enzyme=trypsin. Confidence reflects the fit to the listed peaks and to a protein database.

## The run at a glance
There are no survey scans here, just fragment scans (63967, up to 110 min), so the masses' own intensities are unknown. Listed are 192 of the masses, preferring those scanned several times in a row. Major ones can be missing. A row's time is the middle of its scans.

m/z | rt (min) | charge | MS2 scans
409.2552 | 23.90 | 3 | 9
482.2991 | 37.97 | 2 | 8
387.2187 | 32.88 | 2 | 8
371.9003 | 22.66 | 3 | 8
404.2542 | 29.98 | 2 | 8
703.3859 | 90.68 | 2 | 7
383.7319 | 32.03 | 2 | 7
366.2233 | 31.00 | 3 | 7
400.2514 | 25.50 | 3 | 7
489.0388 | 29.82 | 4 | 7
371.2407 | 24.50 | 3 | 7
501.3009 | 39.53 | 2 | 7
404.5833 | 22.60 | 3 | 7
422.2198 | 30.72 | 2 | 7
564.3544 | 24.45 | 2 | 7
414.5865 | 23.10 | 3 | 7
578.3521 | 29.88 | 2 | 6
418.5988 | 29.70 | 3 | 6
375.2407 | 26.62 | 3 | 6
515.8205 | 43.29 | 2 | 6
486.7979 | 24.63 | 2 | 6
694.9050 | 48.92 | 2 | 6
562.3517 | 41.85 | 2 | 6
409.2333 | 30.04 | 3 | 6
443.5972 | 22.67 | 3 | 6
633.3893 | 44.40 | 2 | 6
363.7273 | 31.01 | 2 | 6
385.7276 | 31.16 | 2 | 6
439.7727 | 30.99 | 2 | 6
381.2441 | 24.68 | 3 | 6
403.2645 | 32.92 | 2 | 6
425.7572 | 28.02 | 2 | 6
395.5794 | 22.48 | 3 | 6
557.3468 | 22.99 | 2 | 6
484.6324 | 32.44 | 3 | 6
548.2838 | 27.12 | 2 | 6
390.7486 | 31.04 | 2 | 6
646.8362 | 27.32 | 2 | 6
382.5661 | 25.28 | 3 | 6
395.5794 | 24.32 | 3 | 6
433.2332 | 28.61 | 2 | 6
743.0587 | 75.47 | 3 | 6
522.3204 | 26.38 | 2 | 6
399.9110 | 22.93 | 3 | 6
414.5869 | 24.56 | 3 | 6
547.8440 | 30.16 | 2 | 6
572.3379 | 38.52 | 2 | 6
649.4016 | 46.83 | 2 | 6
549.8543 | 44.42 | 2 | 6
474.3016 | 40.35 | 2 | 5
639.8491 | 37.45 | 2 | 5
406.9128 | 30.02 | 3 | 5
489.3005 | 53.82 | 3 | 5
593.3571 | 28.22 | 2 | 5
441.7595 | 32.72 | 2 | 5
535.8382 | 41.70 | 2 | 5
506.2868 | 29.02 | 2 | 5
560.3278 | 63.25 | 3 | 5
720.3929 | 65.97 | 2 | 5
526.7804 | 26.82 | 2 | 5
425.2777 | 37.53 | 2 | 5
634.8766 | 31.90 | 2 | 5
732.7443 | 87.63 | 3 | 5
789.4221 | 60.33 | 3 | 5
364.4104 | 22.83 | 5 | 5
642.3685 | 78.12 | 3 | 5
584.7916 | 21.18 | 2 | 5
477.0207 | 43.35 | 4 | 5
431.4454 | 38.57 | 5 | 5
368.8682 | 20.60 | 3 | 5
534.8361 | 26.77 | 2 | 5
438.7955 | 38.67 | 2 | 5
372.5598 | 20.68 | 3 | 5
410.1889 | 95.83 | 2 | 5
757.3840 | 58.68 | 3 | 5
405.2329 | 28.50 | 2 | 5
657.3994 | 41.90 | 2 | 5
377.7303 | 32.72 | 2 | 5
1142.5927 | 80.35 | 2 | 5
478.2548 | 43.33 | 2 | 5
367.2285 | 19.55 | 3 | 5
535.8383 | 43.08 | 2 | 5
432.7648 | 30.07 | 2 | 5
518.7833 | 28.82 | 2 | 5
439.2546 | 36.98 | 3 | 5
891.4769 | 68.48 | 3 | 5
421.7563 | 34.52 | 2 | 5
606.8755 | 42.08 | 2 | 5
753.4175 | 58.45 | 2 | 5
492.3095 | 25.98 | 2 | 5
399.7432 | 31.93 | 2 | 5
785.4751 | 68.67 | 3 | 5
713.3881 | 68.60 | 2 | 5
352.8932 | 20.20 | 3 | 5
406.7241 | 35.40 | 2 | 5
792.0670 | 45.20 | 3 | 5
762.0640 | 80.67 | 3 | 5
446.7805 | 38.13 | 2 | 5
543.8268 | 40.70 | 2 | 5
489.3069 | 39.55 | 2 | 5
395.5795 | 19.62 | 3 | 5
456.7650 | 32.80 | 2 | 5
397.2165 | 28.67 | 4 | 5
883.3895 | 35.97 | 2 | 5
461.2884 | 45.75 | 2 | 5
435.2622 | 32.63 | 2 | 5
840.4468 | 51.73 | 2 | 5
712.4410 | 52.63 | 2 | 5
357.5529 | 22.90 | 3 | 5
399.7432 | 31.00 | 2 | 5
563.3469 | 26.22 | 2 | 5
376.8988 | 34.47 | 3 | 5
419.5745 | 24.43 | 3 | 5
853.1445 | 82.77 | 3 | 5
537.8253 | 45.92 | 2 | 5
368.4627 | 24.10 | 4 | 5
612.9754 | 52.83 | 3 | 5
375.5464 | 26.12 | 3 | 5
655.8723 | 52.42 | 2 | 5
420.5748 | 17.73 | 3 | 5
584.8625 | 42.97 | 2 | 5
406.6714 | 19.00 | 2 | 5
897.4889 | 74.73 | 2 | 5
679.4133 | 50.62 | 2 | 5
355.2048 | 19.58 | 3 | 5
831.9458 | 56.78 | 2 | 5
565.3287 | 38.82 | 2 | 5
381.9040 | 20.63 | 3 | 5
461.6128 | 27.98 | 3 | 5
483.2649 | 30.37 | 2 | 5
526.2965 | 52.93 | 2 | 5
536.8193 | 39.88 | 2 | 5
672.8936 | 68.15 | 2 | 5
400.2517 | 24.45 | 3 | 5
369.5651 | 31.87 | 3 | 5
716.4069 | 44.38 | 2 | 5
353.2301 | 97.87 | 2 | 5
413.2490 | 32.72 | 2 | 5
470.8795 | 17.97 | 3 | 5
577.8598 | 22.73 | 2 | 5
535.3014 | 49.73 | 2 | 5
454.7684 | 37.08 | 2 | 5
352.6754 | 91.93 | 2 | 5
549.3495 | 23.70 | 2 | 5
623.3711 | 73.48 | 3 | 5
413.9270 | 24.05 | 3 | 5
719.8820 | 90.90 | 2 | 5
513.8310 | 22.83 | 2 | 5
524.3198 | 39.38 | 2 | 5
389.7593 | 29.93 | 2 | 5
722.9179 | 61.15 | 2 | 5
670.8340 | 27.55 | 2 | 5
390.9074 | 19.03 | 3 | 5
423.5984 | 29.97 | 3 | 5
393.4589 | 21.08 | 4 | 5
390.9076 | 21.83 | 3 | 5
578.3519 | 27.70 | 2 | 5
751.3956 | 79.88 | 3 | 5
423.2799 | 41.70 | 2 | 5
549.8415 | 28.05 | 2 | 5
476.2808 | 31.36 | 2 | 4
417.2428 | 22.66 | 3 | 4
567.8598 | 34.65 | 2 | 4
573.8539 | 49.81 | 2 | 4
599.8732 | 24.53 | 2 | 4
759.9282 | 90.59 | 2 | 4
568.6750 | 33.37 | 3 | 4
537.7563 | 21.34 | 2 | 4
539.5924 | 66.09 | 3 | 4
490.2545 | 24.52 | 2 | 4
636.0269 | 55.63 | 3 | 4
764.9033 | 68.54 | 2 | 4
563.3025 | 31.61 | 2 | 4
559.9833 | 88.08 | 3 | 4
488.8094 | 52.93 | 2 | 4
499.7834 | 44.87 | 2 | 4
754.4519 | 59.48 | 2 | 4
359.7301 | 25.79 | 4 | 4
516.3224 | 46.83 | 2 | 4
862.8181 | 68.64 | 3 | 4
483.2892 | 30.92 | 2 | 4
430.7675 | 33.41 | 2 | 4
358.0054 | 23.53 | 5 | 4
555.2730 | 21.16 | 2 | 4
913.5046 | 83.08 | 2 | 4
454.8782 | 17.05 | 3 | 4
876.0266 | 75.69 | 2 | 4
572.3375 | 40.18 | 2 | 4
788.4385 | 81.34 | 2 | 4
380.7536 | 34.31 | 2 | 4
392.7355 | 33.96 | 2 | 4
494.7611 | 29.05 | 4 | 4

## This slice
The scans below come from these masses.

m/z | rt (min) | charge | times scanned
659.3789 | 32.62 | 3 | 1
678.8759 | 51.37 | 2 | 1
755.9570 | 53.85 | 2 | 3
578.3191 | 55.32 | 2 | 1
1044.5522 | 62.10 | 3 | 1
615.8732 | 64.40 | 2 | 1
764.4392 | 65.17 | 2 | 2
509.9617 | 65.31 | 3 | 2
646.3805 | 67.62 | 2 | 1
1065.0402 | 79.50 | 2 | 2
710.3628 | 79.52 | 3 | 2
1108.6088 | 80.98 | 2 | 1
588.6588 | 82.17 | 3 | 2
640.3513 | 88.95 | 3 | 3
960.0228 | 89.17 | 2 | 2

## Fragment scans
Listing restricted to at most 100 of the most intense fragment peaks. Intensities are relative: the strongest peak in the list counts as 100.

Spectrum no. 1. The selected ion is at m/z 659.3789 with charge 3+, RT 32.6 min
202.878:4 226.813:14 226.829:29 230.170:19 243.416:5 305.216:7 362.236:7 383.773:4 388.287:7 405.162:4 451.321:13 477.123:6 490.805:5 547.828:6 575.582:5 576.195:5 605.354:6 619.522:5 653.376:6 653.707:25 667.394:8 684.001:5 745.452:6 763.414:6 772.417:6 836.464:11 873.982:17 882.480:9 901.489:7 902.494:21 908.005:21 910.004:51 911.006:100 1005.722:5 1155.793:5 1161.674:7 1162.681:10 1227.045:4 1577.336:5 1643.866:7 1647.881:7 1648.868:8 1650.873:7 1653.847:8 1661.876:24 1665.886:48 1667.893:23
Assignments: 653.707 (p-NH3^3+) | 451.321 (y1) | 882.480 (y5) | 667.394 (y3) | 305.216 (intact tag) | 362.236 (b1) | 763.414 (b9^2+) | 653.376 (p-H2O^3+) | 547.828 (b5^2+) | 490.805 (b4^2+)
Top candidate: [+304.2071]-GK[+304.2071]GENNTSEK[+304.2071] (75%)

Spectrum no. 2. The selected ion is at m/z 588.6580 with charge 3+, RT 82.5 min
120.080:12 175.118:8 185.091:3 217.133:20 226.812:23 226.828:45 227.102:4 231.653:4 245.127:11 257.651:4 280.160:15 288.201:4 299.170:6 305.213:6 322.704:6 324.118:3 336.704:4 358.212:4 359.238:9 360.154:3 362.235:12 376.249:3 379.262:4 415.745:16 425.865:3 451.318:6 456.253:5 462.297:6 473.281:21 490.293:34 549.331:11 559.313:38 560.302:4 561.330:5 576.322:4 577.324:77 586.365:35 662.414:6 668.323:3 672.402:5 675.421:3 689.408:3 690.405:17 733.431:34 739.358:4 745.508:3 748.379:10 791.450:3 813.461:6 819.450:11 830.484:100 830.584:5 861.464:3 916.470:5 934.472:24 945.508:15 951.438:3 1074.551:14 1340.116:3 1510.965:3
Assignments: 830.484 (y7) | 577.324 (b3) | 559.313 (b3-H2O) | 586.365 (y5) | 490.293 (b2) | 733.431 (y6) | 934.472 (b6) | 473.281 (y4) | 217.133 (int(PF-CO)) | 690.405 (b4) | 415.745 (y7^2+) | 945.508 (y8) | 1074.551 (y9) | 120.080 (immonium F) | 362.235 (b1) | 549.331 (a3) | 819.450 (b5) | 245.127 (int(PF)) | 359.238 (y3) | 175.118 (y1) | 299.170 (int(LNA)) | 305.213 (intact tag) | 462.297 (a2) | 813.461 (y7-NH3) | 662.414 (a4) | 456.253 (y4-NH3) | 672.402 (b4-H2O) | 916.470 (b6-H2O) | 358.212 (int(PFL)) | 560.302 (b3-NH3) | 288.201 (y2) | 360.154 (int(DPF)) | 791.450 (a5)
Top candidate: [+304.2071]-GQSLQ[+0.9840]DPFLNALR (99%)

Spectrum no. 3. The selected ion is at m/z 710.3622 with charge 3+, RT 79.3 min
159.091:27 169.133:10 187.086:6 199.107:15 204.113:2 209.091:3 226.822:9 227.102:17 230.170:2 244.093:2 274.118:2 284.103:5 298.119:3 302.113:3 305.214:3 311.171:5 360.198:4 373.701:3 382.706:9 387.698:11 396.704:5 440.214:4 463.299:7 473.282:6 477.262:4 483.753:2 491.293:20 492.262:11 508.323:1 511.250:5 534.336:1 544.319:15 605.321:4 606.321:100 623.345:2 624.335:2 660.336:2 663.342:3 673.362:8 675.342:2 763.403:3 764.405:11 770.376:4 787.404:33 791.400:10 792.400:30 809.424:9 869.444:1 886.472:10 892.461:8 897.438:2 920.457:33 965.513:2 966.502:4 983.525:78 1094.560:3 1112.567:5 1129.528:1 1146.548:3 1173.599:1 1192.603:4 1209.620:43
Assignments: 606.321 (b2) | 983.525 (y9) | 1209.620 (y11) | 920.457 (b4) | 787.404 (y7) | 792.400 (b3) | 159.091 (immonium W) | 491.293 (b1) | 227.102 (int(PE)) | 199.107 (int(PE-CO)) | 544.319 (y5) | 764.405 (a3) | 492.262 (y9^2+) | 886.472 (y8) | 673.362 (y6) | 892.461 (a4) | 463.299 (a1) | 473.282 (y4) | 511.250 (int(PVNEA)) | 1112.567 (y10) | 311.171 (int(PVN)) | 360.198 (y3) | 966.502 (y9-NH3) | 440.214 (int(EPVN)) | 770.376 (y7-NH3) | 1192.603 (y11-NH3) | 1146.548 (b6) | 1094.560 (y10-H2O) | 305.214 (intact tag) | 209.091 (int(PE-H2O)) | 302.113 (int(DW)) | 624.335 (int(PVNEAL)) | 660.336 (y12-H2O^2+) | 274.118 (int(DW-CO)) | 244.093 (int(NE)) | 965.513 (y9-H2O) | 483.753 (y9-NH3^2+) | 1129.528 (b6-NH3) | 869.444 (y8-NH3)
Top candidate: [+304.2071]-WDWQPEPVNEALNAR (99%)

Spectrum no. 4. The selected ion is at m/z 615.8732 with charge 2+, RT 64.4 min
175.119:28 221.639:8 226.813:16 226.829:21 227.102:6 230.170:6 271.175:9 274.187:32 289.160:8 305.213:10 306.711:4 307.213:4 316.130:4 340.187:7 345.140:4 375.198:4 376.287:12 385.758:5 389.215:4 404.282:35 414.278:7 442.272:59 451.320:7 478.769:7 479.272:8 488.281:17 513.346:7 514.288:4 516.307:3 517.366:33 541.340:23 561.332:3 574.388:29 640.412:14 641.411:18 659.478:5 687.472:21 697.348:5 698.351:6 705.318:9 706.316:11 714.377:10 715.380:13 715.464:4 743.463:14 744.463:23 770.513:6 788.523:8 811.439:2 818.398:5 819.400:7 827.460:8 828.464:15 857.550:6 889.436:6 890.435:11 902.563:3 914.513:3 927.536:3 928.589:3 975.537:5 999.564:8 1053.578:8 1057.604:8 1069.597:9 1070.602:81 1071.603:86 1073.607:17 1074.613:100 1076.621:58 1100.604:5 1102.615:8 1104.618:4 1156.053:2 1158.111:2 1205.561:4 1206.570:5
Assignments: 404.282 (b1) | 517.366 (b2) | 175.119 (y1) | 488.281 (y4) | 743.463 (b4) | 376.287 (a1) | 714.377 (y6) | 305.213 (intact tag) | 827.460 (y7) | 697.348 (y6-NH3) | 375.198 (y3) | 715.464 (a4)
Top candidate: [+304.2071]-VLPEIAER (95%)
Likely co-fragmented peptide: [+304.2071]-HVVWEALSNDDVR, 3+, precursor 615.33. Ions: 274.187 (y2) | 389.215 (y3) | 541.340 (b2) | 640.412 (b3) | 705.318 (y6) | 818.398 (y7) | 889.436 (y8)

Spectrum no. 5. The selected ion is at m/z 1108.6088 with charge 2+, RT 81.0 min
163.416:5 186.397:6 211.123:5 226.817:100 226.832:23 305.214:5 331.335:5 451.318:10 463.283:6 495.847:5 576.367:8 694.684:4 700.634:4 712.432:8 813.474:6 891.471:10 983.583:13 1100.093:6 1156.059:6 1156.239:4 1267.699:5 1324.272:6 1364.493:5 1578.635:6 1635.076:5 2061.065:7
Assignments: 983.583 (y7) | 451.318 (y1) | 891.471 (b6) | 576.367 (b3) | 712.432 (y4) | 813.474 (y5) | 463.283 (b2) | 1100.093 (p-NH3^2+) | 305.214 (intact tag)
Top candidate: [+304.2071]-GTIAEDLNDGLTGGFK[+304.2071] (90%)

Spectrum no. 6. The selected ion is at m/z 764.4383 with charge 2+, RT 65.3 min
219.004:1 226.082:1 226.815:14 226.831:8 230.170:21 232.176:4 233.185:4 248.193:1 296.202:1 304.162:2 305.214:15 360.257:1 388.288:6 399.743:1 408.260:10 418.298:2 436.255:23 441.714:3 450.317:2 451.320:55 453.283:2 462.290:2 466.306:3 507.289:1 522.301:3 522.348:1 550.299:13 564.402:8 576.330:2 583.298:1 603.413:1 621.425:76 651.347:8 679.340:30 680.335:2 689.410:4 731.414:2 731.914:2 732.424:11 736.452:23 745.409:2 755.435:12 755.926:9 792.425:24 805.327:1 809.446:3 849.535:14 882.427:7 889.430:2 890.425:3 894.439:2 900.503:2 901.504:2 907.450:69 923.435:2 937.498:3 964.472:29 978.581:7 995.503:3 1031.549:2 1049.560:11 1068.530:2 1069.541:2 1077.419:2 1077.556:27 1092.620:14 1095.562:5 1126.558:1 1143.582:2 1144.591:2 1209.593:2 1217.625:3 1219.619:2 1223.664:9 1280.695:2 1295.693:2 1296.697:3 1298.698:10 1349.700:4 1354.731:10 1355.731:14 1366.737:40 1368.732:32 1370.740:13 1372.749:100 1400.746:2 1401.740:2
Assignments: 621.425 (y3) | 907.450 (b5) | 451.320 (y1) | 679.340 (b3) | 964.472 (b6) | 1077.556 (b7) | 792.425 (b4) | 436.255 (b1) | 736.452 (y4) | 305.214 (intact tag) | 1092.620 (y7) | 849.535 (y5) | 550.299 (b2) | 755.435 (p-H2O^2+) | 1049.560 (a7) | 408.260 (a1) | 755.926 (p-NH3^2+) | 564.402 (y2) | 651.347 (a3) | 978.581 (y6) | 890.425 (b5-NH3) | 522.301 (a2) | 603.413 (y3-H2O)
Top candidate: [+304.2071]-MNELDGIK[+304.2071] (99%)

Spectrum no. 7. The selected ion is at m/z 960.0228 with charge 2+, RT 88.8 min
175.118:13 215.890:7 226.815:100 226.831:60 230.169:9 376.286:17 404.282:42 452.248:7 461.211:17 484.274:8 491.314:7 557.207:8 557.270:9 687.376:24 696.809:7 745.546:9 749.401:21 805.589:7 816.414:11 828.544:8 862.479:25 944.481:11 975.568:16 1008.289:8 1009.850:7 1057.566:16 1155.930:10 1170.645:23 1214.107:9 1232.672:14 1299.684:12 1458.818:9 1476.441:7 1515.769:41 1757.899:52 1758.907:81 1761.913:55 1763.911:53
Assignments: 404.282 (b1) | 1515.769 (y13) | 862.479 (b5) | 687.376 (y6) | 1170.645 (y10) | 749.401 (b4) | 461.211 (y4) | 376.286 (a1) | 975.568 (b6) | 1057.566 (y9) | 1232.672 (b8) | 175.118 (y1) | 1299.684 (y11) | 944.481 (y8) | 816.414 (y7) | 1458.818 (b10) | 557.270 (y5-NH3) | 484.274 (int(EIIQ)) | 491.314 (b2)
Top candidate: [+304.2071]-VSEEIIQELIGNDR (99%)

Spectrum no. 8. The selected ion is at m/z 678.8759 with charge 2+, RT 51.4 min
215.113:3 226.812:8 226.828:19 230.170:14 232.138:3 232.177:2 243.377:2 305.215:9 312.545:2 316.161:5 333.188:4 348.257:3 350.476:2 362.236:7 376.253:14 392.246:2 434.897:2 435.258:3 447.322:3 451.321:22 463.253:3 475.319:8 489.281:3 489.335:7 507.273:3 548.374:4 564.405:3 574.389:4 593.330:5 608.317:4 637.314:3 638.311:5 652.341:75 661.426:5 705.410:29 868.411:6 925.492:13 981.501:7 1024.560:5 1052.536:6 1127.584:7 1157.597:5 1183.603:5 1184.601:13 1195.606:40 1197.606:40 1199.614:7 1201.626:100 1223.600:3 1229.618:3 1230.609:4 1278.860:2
Assignments: 652.341 (y6) | 705.410 (b4) | 376.253 (b1) | 925.492 (b6) | 305.215 (intact tag) | 981.501 (y9) | 489.335 (b2) | 868.411 (y8) | 1024.560 (b7) | 316.161 (y3-NH3) | 333.188 (y3) | 348.257 (a1) | 232.138 (y2) | 215.113 (y2-NH3) | 489.281 (y5)
Top candidate: [+304.2071]-AITDYGVTGR (99%)

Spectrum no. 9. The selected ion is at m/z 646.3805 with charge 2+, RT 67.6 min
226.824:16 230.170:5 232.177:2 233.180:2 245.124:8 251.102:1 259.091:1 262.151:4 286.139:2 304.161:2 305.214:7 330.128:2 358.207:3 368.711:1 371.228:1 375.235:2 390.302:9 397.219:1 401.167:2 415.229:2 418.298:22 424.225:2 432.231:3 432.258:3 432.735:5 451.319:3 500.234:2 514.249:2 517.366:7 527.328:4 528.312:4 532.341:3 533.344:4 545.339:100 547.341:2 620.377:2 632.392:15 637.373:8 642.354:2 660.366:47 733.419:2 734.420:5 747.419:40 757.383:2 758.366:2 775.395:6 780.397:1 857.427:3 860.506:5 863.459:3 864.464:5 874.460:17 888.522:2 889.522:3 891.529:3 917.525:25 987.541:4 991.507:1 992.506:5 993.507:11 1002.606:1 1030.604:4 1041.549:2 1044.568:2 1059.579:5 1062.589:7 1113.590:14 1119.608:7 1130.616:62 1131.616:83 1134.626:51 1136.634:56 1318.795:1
Assignments: 545.339 (y5) | 660.366 (y6) | 747.419 (b4) | 917.525 (b6) | 418.298 (b1) | 874.460 (y8) | 632.392 (b3) | 390.302 (a1) | 637.373 (p-H2O^2+) | 245.124 (y2-NH3) | 517.366 (b2) | 305.214 (intact tag) | 775.395 (y7) | 860.506 (b5) | 262.151 (y2) | 1030.604 (b7) | 528.312 (y5-NH3) | 527.328 (y5-H2O) | 432.258 (y4) | 857.427 (y8-NH3) | 358.207 (y3-NH3) | 401.167 (int(DDLG)) | 642.354 (y6-H2O) | 286.139 (int(DLG)) | 415.229 (y4-NH3) | 330.128 (int(VDD)) | 757.383 (y7-H2O) | 758.366 (y7-NH3) | 375.235 (y3) | 371.228 (int(LGIS))
Top candidate: [+304.2071]-IVDDLGISR (99%)

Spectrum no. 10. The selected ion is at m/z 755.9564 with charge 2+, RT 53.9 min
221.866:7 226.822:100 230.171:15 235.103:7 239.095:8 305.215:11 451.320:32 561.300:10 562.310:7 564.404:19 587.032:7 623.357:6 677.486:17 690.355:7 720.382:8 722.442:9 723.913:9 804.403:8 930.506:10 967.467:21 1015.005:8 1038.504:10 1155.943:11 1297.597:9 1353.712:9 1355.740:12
Assignments: no assignments
Top candidate: no peptide assigned

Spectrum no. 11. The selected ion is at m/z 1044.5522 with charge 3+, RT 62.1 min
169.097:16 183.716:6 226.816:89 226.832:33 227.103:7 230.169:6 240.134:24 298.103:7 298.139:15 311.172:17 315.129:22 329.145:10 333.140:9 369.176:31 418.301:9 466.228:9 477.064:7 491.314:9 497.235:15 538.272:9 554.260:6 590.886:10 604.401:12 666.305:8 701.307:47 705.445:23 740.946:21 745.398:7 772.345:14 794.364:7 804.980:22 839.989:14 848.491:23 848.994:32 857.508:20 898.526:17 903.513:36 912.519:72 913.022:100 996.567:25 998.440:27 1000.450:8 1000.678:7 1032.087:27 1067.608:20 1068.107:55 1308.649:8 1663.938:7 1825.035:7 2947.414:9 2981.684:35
Assignments: 913.022 (b11^2+ isotope) | 912.519 (b11^2+) | 701.307 (y7) | 903.513 (b11-H2O^2+) | 848.994 (b10^2+ isotope) | 369.176 (int(AAPE)) | 998.440 (y10) | 1032.087 (b14^2+) | 996.567 (b13^2+) | 240.134 (int(PAA)) | 848.491 (b10^2+) | 315.129 (y3-H2O) | 804.980 (b9^2+) | 740.946 (b8^2+) | 1067.608 (b15^2+) | 311.172 (int(PAAA)) | 497.235 (int(PAAEQ)) | 298.139 (int(APE)) | 772.345 (y8) | 329.145 (int(AEQ)) | 466.228 (int(PEAPA)) | 333.140 (y3) | 418.301 (b1) | 554.260 (int(PAAEQG))
Top candidate: [+304.2071]-LSIK[+304.2071]EATEQSQPAAAPEAPAAEQGE (90%)

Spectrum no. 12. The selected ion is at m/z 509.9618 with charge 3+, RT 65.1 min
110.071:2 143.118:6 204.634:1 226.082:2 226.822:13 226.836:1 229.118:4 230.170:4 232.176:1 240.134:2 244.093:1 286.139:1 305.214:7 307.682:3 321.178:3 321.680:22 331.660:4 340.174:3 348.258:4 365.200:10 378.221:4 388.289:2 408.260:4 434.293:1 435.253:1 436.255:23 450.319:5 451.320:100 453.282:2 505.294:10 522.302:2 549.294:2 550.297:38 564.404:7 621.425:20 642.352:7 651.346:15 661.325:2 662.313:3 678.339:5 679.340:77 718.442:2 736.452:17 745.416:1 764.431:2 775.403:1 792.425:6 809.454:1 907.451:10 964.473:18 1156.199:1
The same neutral mass as scan 6, at another charge and at about the same time. Shared peaks include scan 6's b3, b4, b5, b6, y1, y2, y3 and y4.
Assignments: 451.320 (y1) | 679.340 (b3) | 550.297 (b2) | 436.255 (b1) | 621.425 (y3) | 964.473 (b6) | 736.452 (y4) | 651.346 (a3) | 907.451 (b5) | 564.404 (y2) | 305.214 (intact tag) | 792.425 (b4) | 408.260 (a1) | 229.118 (int(LD)) | 662.313 (b3-NH3) | 522.302 (a2) | 764.431 (a4) | 718.442 (y4-H2O) | 226.082 (int(NE-H2O)) | 661.325 (b3-H2O) | 286.139 (int(LDG)) | 244.093 (int(NE)) | 775.403 (b4-NH3) | 434.293 (y1-NH3)
Top candidate: [+304.2071]-MNELDGIK[+304.2071] (99%)

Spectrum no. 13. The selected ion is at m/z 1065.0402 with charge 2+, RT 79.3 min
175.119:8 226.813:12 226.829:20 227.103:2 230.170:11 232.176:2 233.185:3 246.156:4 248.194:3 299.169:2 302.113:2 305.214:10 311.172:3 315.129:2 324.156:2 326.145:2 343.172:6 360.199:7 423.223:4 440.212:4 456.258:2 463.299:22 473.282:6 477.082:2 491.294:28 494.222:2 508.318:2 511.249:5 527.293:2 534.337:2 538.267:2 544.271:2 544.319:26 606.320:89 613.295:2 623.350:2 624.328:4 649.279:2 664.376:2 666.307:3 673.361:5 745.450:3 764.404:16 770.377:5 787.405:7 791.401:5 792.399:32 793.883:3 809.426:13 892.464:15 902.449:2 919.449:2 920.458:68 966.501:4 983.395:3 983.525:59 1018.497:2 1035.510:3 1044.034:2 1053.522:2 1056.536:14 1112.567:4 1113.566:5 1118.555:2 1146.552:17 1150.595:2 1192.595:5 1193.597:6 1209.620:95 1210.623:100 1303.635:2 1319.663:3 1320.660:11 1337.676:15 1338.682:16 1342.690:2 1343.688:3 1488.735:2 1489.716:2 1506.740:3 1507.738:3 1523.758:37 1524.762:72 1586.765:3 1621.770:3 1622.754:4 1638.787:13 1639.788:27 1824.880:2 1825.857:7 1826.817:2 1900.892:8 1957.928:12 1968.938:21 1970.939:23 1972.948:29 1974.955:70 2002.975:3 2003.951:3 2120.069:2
Same neutral mass as scan 3, in a different charge state and at about the same time. Shared peaks include scan 3's y3, y4, y5, y6, y7, y9, y10 and y11.
Assignments: 1210.623 (y11 isotope) | 1209.620 (y11) | 606.320 (b2) | 920.458 (b4) | 983.525 (y9) | 1523.758 (y13) | 792.399 (b3) | 491.294 (b1) | 544.319 (y5) | 463.299 (a1) | 1146.552 (b6) | 764.404 (a3) | 1338.682 (y12 isotope) | 1337.676 (y12) | 892.464 (a4) | 1638.787 (y14) | 1320.660 (y12-NH3) | 305.214 (intact tag) | 175.119 (y1) | 787.405 (y7) | 360.199 (y3) | 473.282 (y4) | 1193.597 (y11-NH3 isotope) | 343.172 (y3-NH3) | 673.361 (y6) | 1192.595 (y11-NH3) | 1113.566 (y10 isotope) | 511.249 (int(PVNEA)) | 770.377 (y7-NH3) | 966.501 (y9-NH3) | 1112.567 (y10) | 440.212 (int(EPVN)) | 246.156 (y2) | 423.223 (int(PEPV)) | 1507.738 (y13-NH3 isotope) | 1506.740 (y13-NH3) | 1621.770 (y14-NH3) | 311.172 (int(PVN)) | 1319.663 (y12-H2O) | 666.307 (int(PEPVNE)) | 227.103 (int(PE)) | 324.156 (int(PEP)) | 315.129 (int(NEA)) | 902.449 (b4-H2O) | 299.169 (int(ALN)) | 302.113 (int(DW)) | 456.258 (y4-NH3) | 1118.555 (a6) | 527.293 (y5-NH3)
Top candidate: [+304.2071]-WDWQPEPVNEALNAR (99%)

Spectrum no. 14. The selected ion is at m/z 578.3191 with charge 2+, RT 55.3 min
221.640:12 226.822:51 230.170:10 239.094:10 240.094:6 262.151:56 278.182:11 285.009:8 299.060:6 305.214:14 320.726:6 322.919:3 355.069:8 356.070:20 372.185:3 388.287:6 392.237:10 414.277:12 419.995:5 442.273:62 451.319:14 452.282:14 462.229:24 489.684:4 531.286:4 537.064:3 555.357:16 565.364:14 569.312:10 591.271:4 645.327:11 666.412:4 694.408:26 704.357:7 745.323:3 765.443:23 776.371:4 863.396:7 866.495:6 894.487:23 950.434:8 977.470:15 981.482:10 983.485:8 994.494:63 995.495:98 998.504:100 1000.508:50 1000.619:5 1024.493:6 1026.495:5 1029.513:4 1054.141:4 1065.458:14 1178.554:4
Assignments: 262.151 (y2) | 694.408 (b3) | 462.229 (y4) | 894.487 (b5) | 765.443 (b4) | 452.282 (b1) | 565.364 (b2) | 305.214 (intact tag) | 569.312 (p-H2O^2+) | 704.357 (y6) | 866.495 (a5) | 666.412 (a3) | 591.271 (y5)
Top candidate: [+304.2071]-FLEAESR (98%)

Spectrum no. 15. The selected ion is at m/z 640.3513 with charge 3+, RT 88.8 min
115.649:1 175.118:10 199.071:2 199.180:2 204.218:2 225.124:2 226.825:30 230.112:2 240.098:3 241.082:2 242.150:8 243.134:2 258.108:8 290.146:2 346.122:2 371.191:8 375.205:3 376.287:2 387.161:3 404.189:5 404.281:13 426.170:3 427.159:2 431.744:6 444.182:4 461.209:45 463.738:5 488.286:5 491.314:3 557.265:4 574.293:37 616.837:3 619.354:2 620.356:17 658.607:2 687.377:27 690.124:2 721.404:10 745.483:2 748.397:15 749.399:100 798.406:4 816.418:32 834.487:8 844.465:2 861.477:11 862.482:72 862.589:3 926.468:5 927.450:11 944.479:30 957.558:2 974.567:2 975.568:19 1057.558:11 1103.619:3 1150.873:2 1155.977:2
The same neutral mass as scan 7, at another charge and at about the same time. Recurring here: that scan's b5, b6, y1, y4, y6, y7, y8 and y9.
Assignments: 749.399 (b4) | 862.482 (b5) | 461.209 (y4) | 574.293 (y5) | 816.418 (y7) | 944.479 (y8) | 687.377 (y6) | 975.568 (b6) | 620.356 (b3) | 404.281 (b1) | 927.450 (y8-NH3) | 1057.558 (y9) | 175.118 (y1) | 721.404 (a4) | 258.108 (int(QE)) | 371.191 (int(IQE)) | 834.487 (a5) | 242.150 (int(IQ)) | 463.738 (y8-H2O^2+) | 926.468 (y8-H2O) | 404.189 (y3) | 557.265 (y5-NH3) | 444.182 (y4-NH3) | 798.406 (y7-H2O) | 387.161 (y3-NH3) | 1103.619 (b7) | 240.098 (int(QE-H2O)) | 491.314 (b2) | 957.558 (b6-H2O) | 225.124 (int(EI-H2O)) | 290.146 (y2) | 230.112 (int(QE-CO)) | 376.287 (a1) | 844.465 (b5-H2O) | 243.134 (int(EI)) | 346.122 (int(SEE))
Top candidate: [+304.2071]-VSEEIIQELIGNDR (99%)

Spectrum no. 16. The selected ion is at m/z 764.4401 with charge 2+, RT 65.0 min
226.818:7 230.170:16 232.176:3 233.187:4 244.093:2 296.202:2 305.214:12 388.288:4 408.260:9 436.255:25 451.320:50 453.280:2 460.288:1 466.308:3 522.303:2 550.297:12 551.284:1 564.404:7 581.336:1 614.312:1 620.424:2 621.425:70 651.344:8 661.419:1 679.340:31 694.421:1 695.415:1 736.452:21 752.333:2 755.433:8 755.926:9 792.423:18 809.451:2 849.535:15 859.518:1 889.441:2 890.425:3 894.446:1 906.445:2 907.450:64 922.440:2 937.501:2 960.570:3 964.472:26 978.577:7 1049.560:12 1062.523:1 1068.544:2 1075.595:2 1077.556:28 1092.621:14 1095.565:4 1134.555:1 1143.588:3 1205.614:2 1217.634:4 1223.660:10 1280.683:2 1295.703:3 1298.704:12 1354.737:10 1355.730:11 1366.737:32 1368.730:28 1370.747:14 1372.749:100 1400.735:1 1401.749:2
Same neutral mass as scan 12, in a different charge state and at about the same time. Recurring here: scan 12's b3, b4, b5, b6, y1, y2, y3 and y4.
Assignments: 621.425 (y3) | 907.450 (b5) | 451.320 (y1) | 679.340 (b3) | 1077.556 (b7) | 964.472 (b6) | 436.255 (b1) | 736.452 (y4) | 792.423 (b4) | 849.535 (y5) | 1092.621 (y7) | 305.214 (intact tag) | 550.297 (b2) | 1049.560 (a7) | 755.926 (p-NH3^2+) | 408.260 (a1) | 651.344 (a3) | 755.433 (p-H2O^2+) | 564.404 (y2) | 978.577 (y6) | 890.425 (b5-NH3) | 960.570 (y6-H2O) | 1075.595 (y7-NH3) | 522.303 (a2) | 889.441 (b5-H2O) | 244.093 (int(NE))
Top candidate: [+304.2071]-MNELDGIK[+304.2071] (99%)

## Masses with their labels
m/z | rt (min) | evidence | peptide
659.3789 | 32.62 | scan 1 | [+304.2071]-GK[+304.2071]GENNTSEK[+304.2071] (uncertain)
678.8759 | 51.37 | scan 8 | [+304.2071]-AITDYGVTGR
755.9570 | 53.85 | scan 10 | not assigned
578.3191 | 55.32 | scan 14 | [+304.2071]-FLEAESR
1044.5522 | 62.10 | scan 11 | [+304.2071]-LSIK[+304.2071]EATEQSQPAAAPEAPAAEQGE
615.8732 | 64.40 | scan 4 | [+304.2071]-VLPEIAER
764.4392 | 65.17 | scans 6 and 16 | [+304.2071]-MNELDGIK[+304.2071]
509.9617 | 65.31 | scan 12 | [+304.2071]-MNELDGIK[+304.2071]
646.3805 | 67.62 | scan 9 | [+304.2071]-IVDDLGISR
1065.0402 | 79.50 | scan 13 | [+304.2071]-WDWQPEPVNEALNAR
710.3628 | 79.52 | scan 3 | [+304.2071]-WDWQPEPVNEALNAR
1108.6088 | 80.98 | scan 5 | [+304.2071]-GTIAEDLNDGLTGGFK[+304.2071]
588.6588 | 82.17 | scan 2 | [+304.2071]-GQSLQ[+0.9840]DPFLNALR
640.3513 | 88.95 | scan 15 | [+304.2071]-VSEEIIQELIGNDR
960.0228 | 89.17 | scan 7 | [+304.2071]-VSEEIIQELIGNDR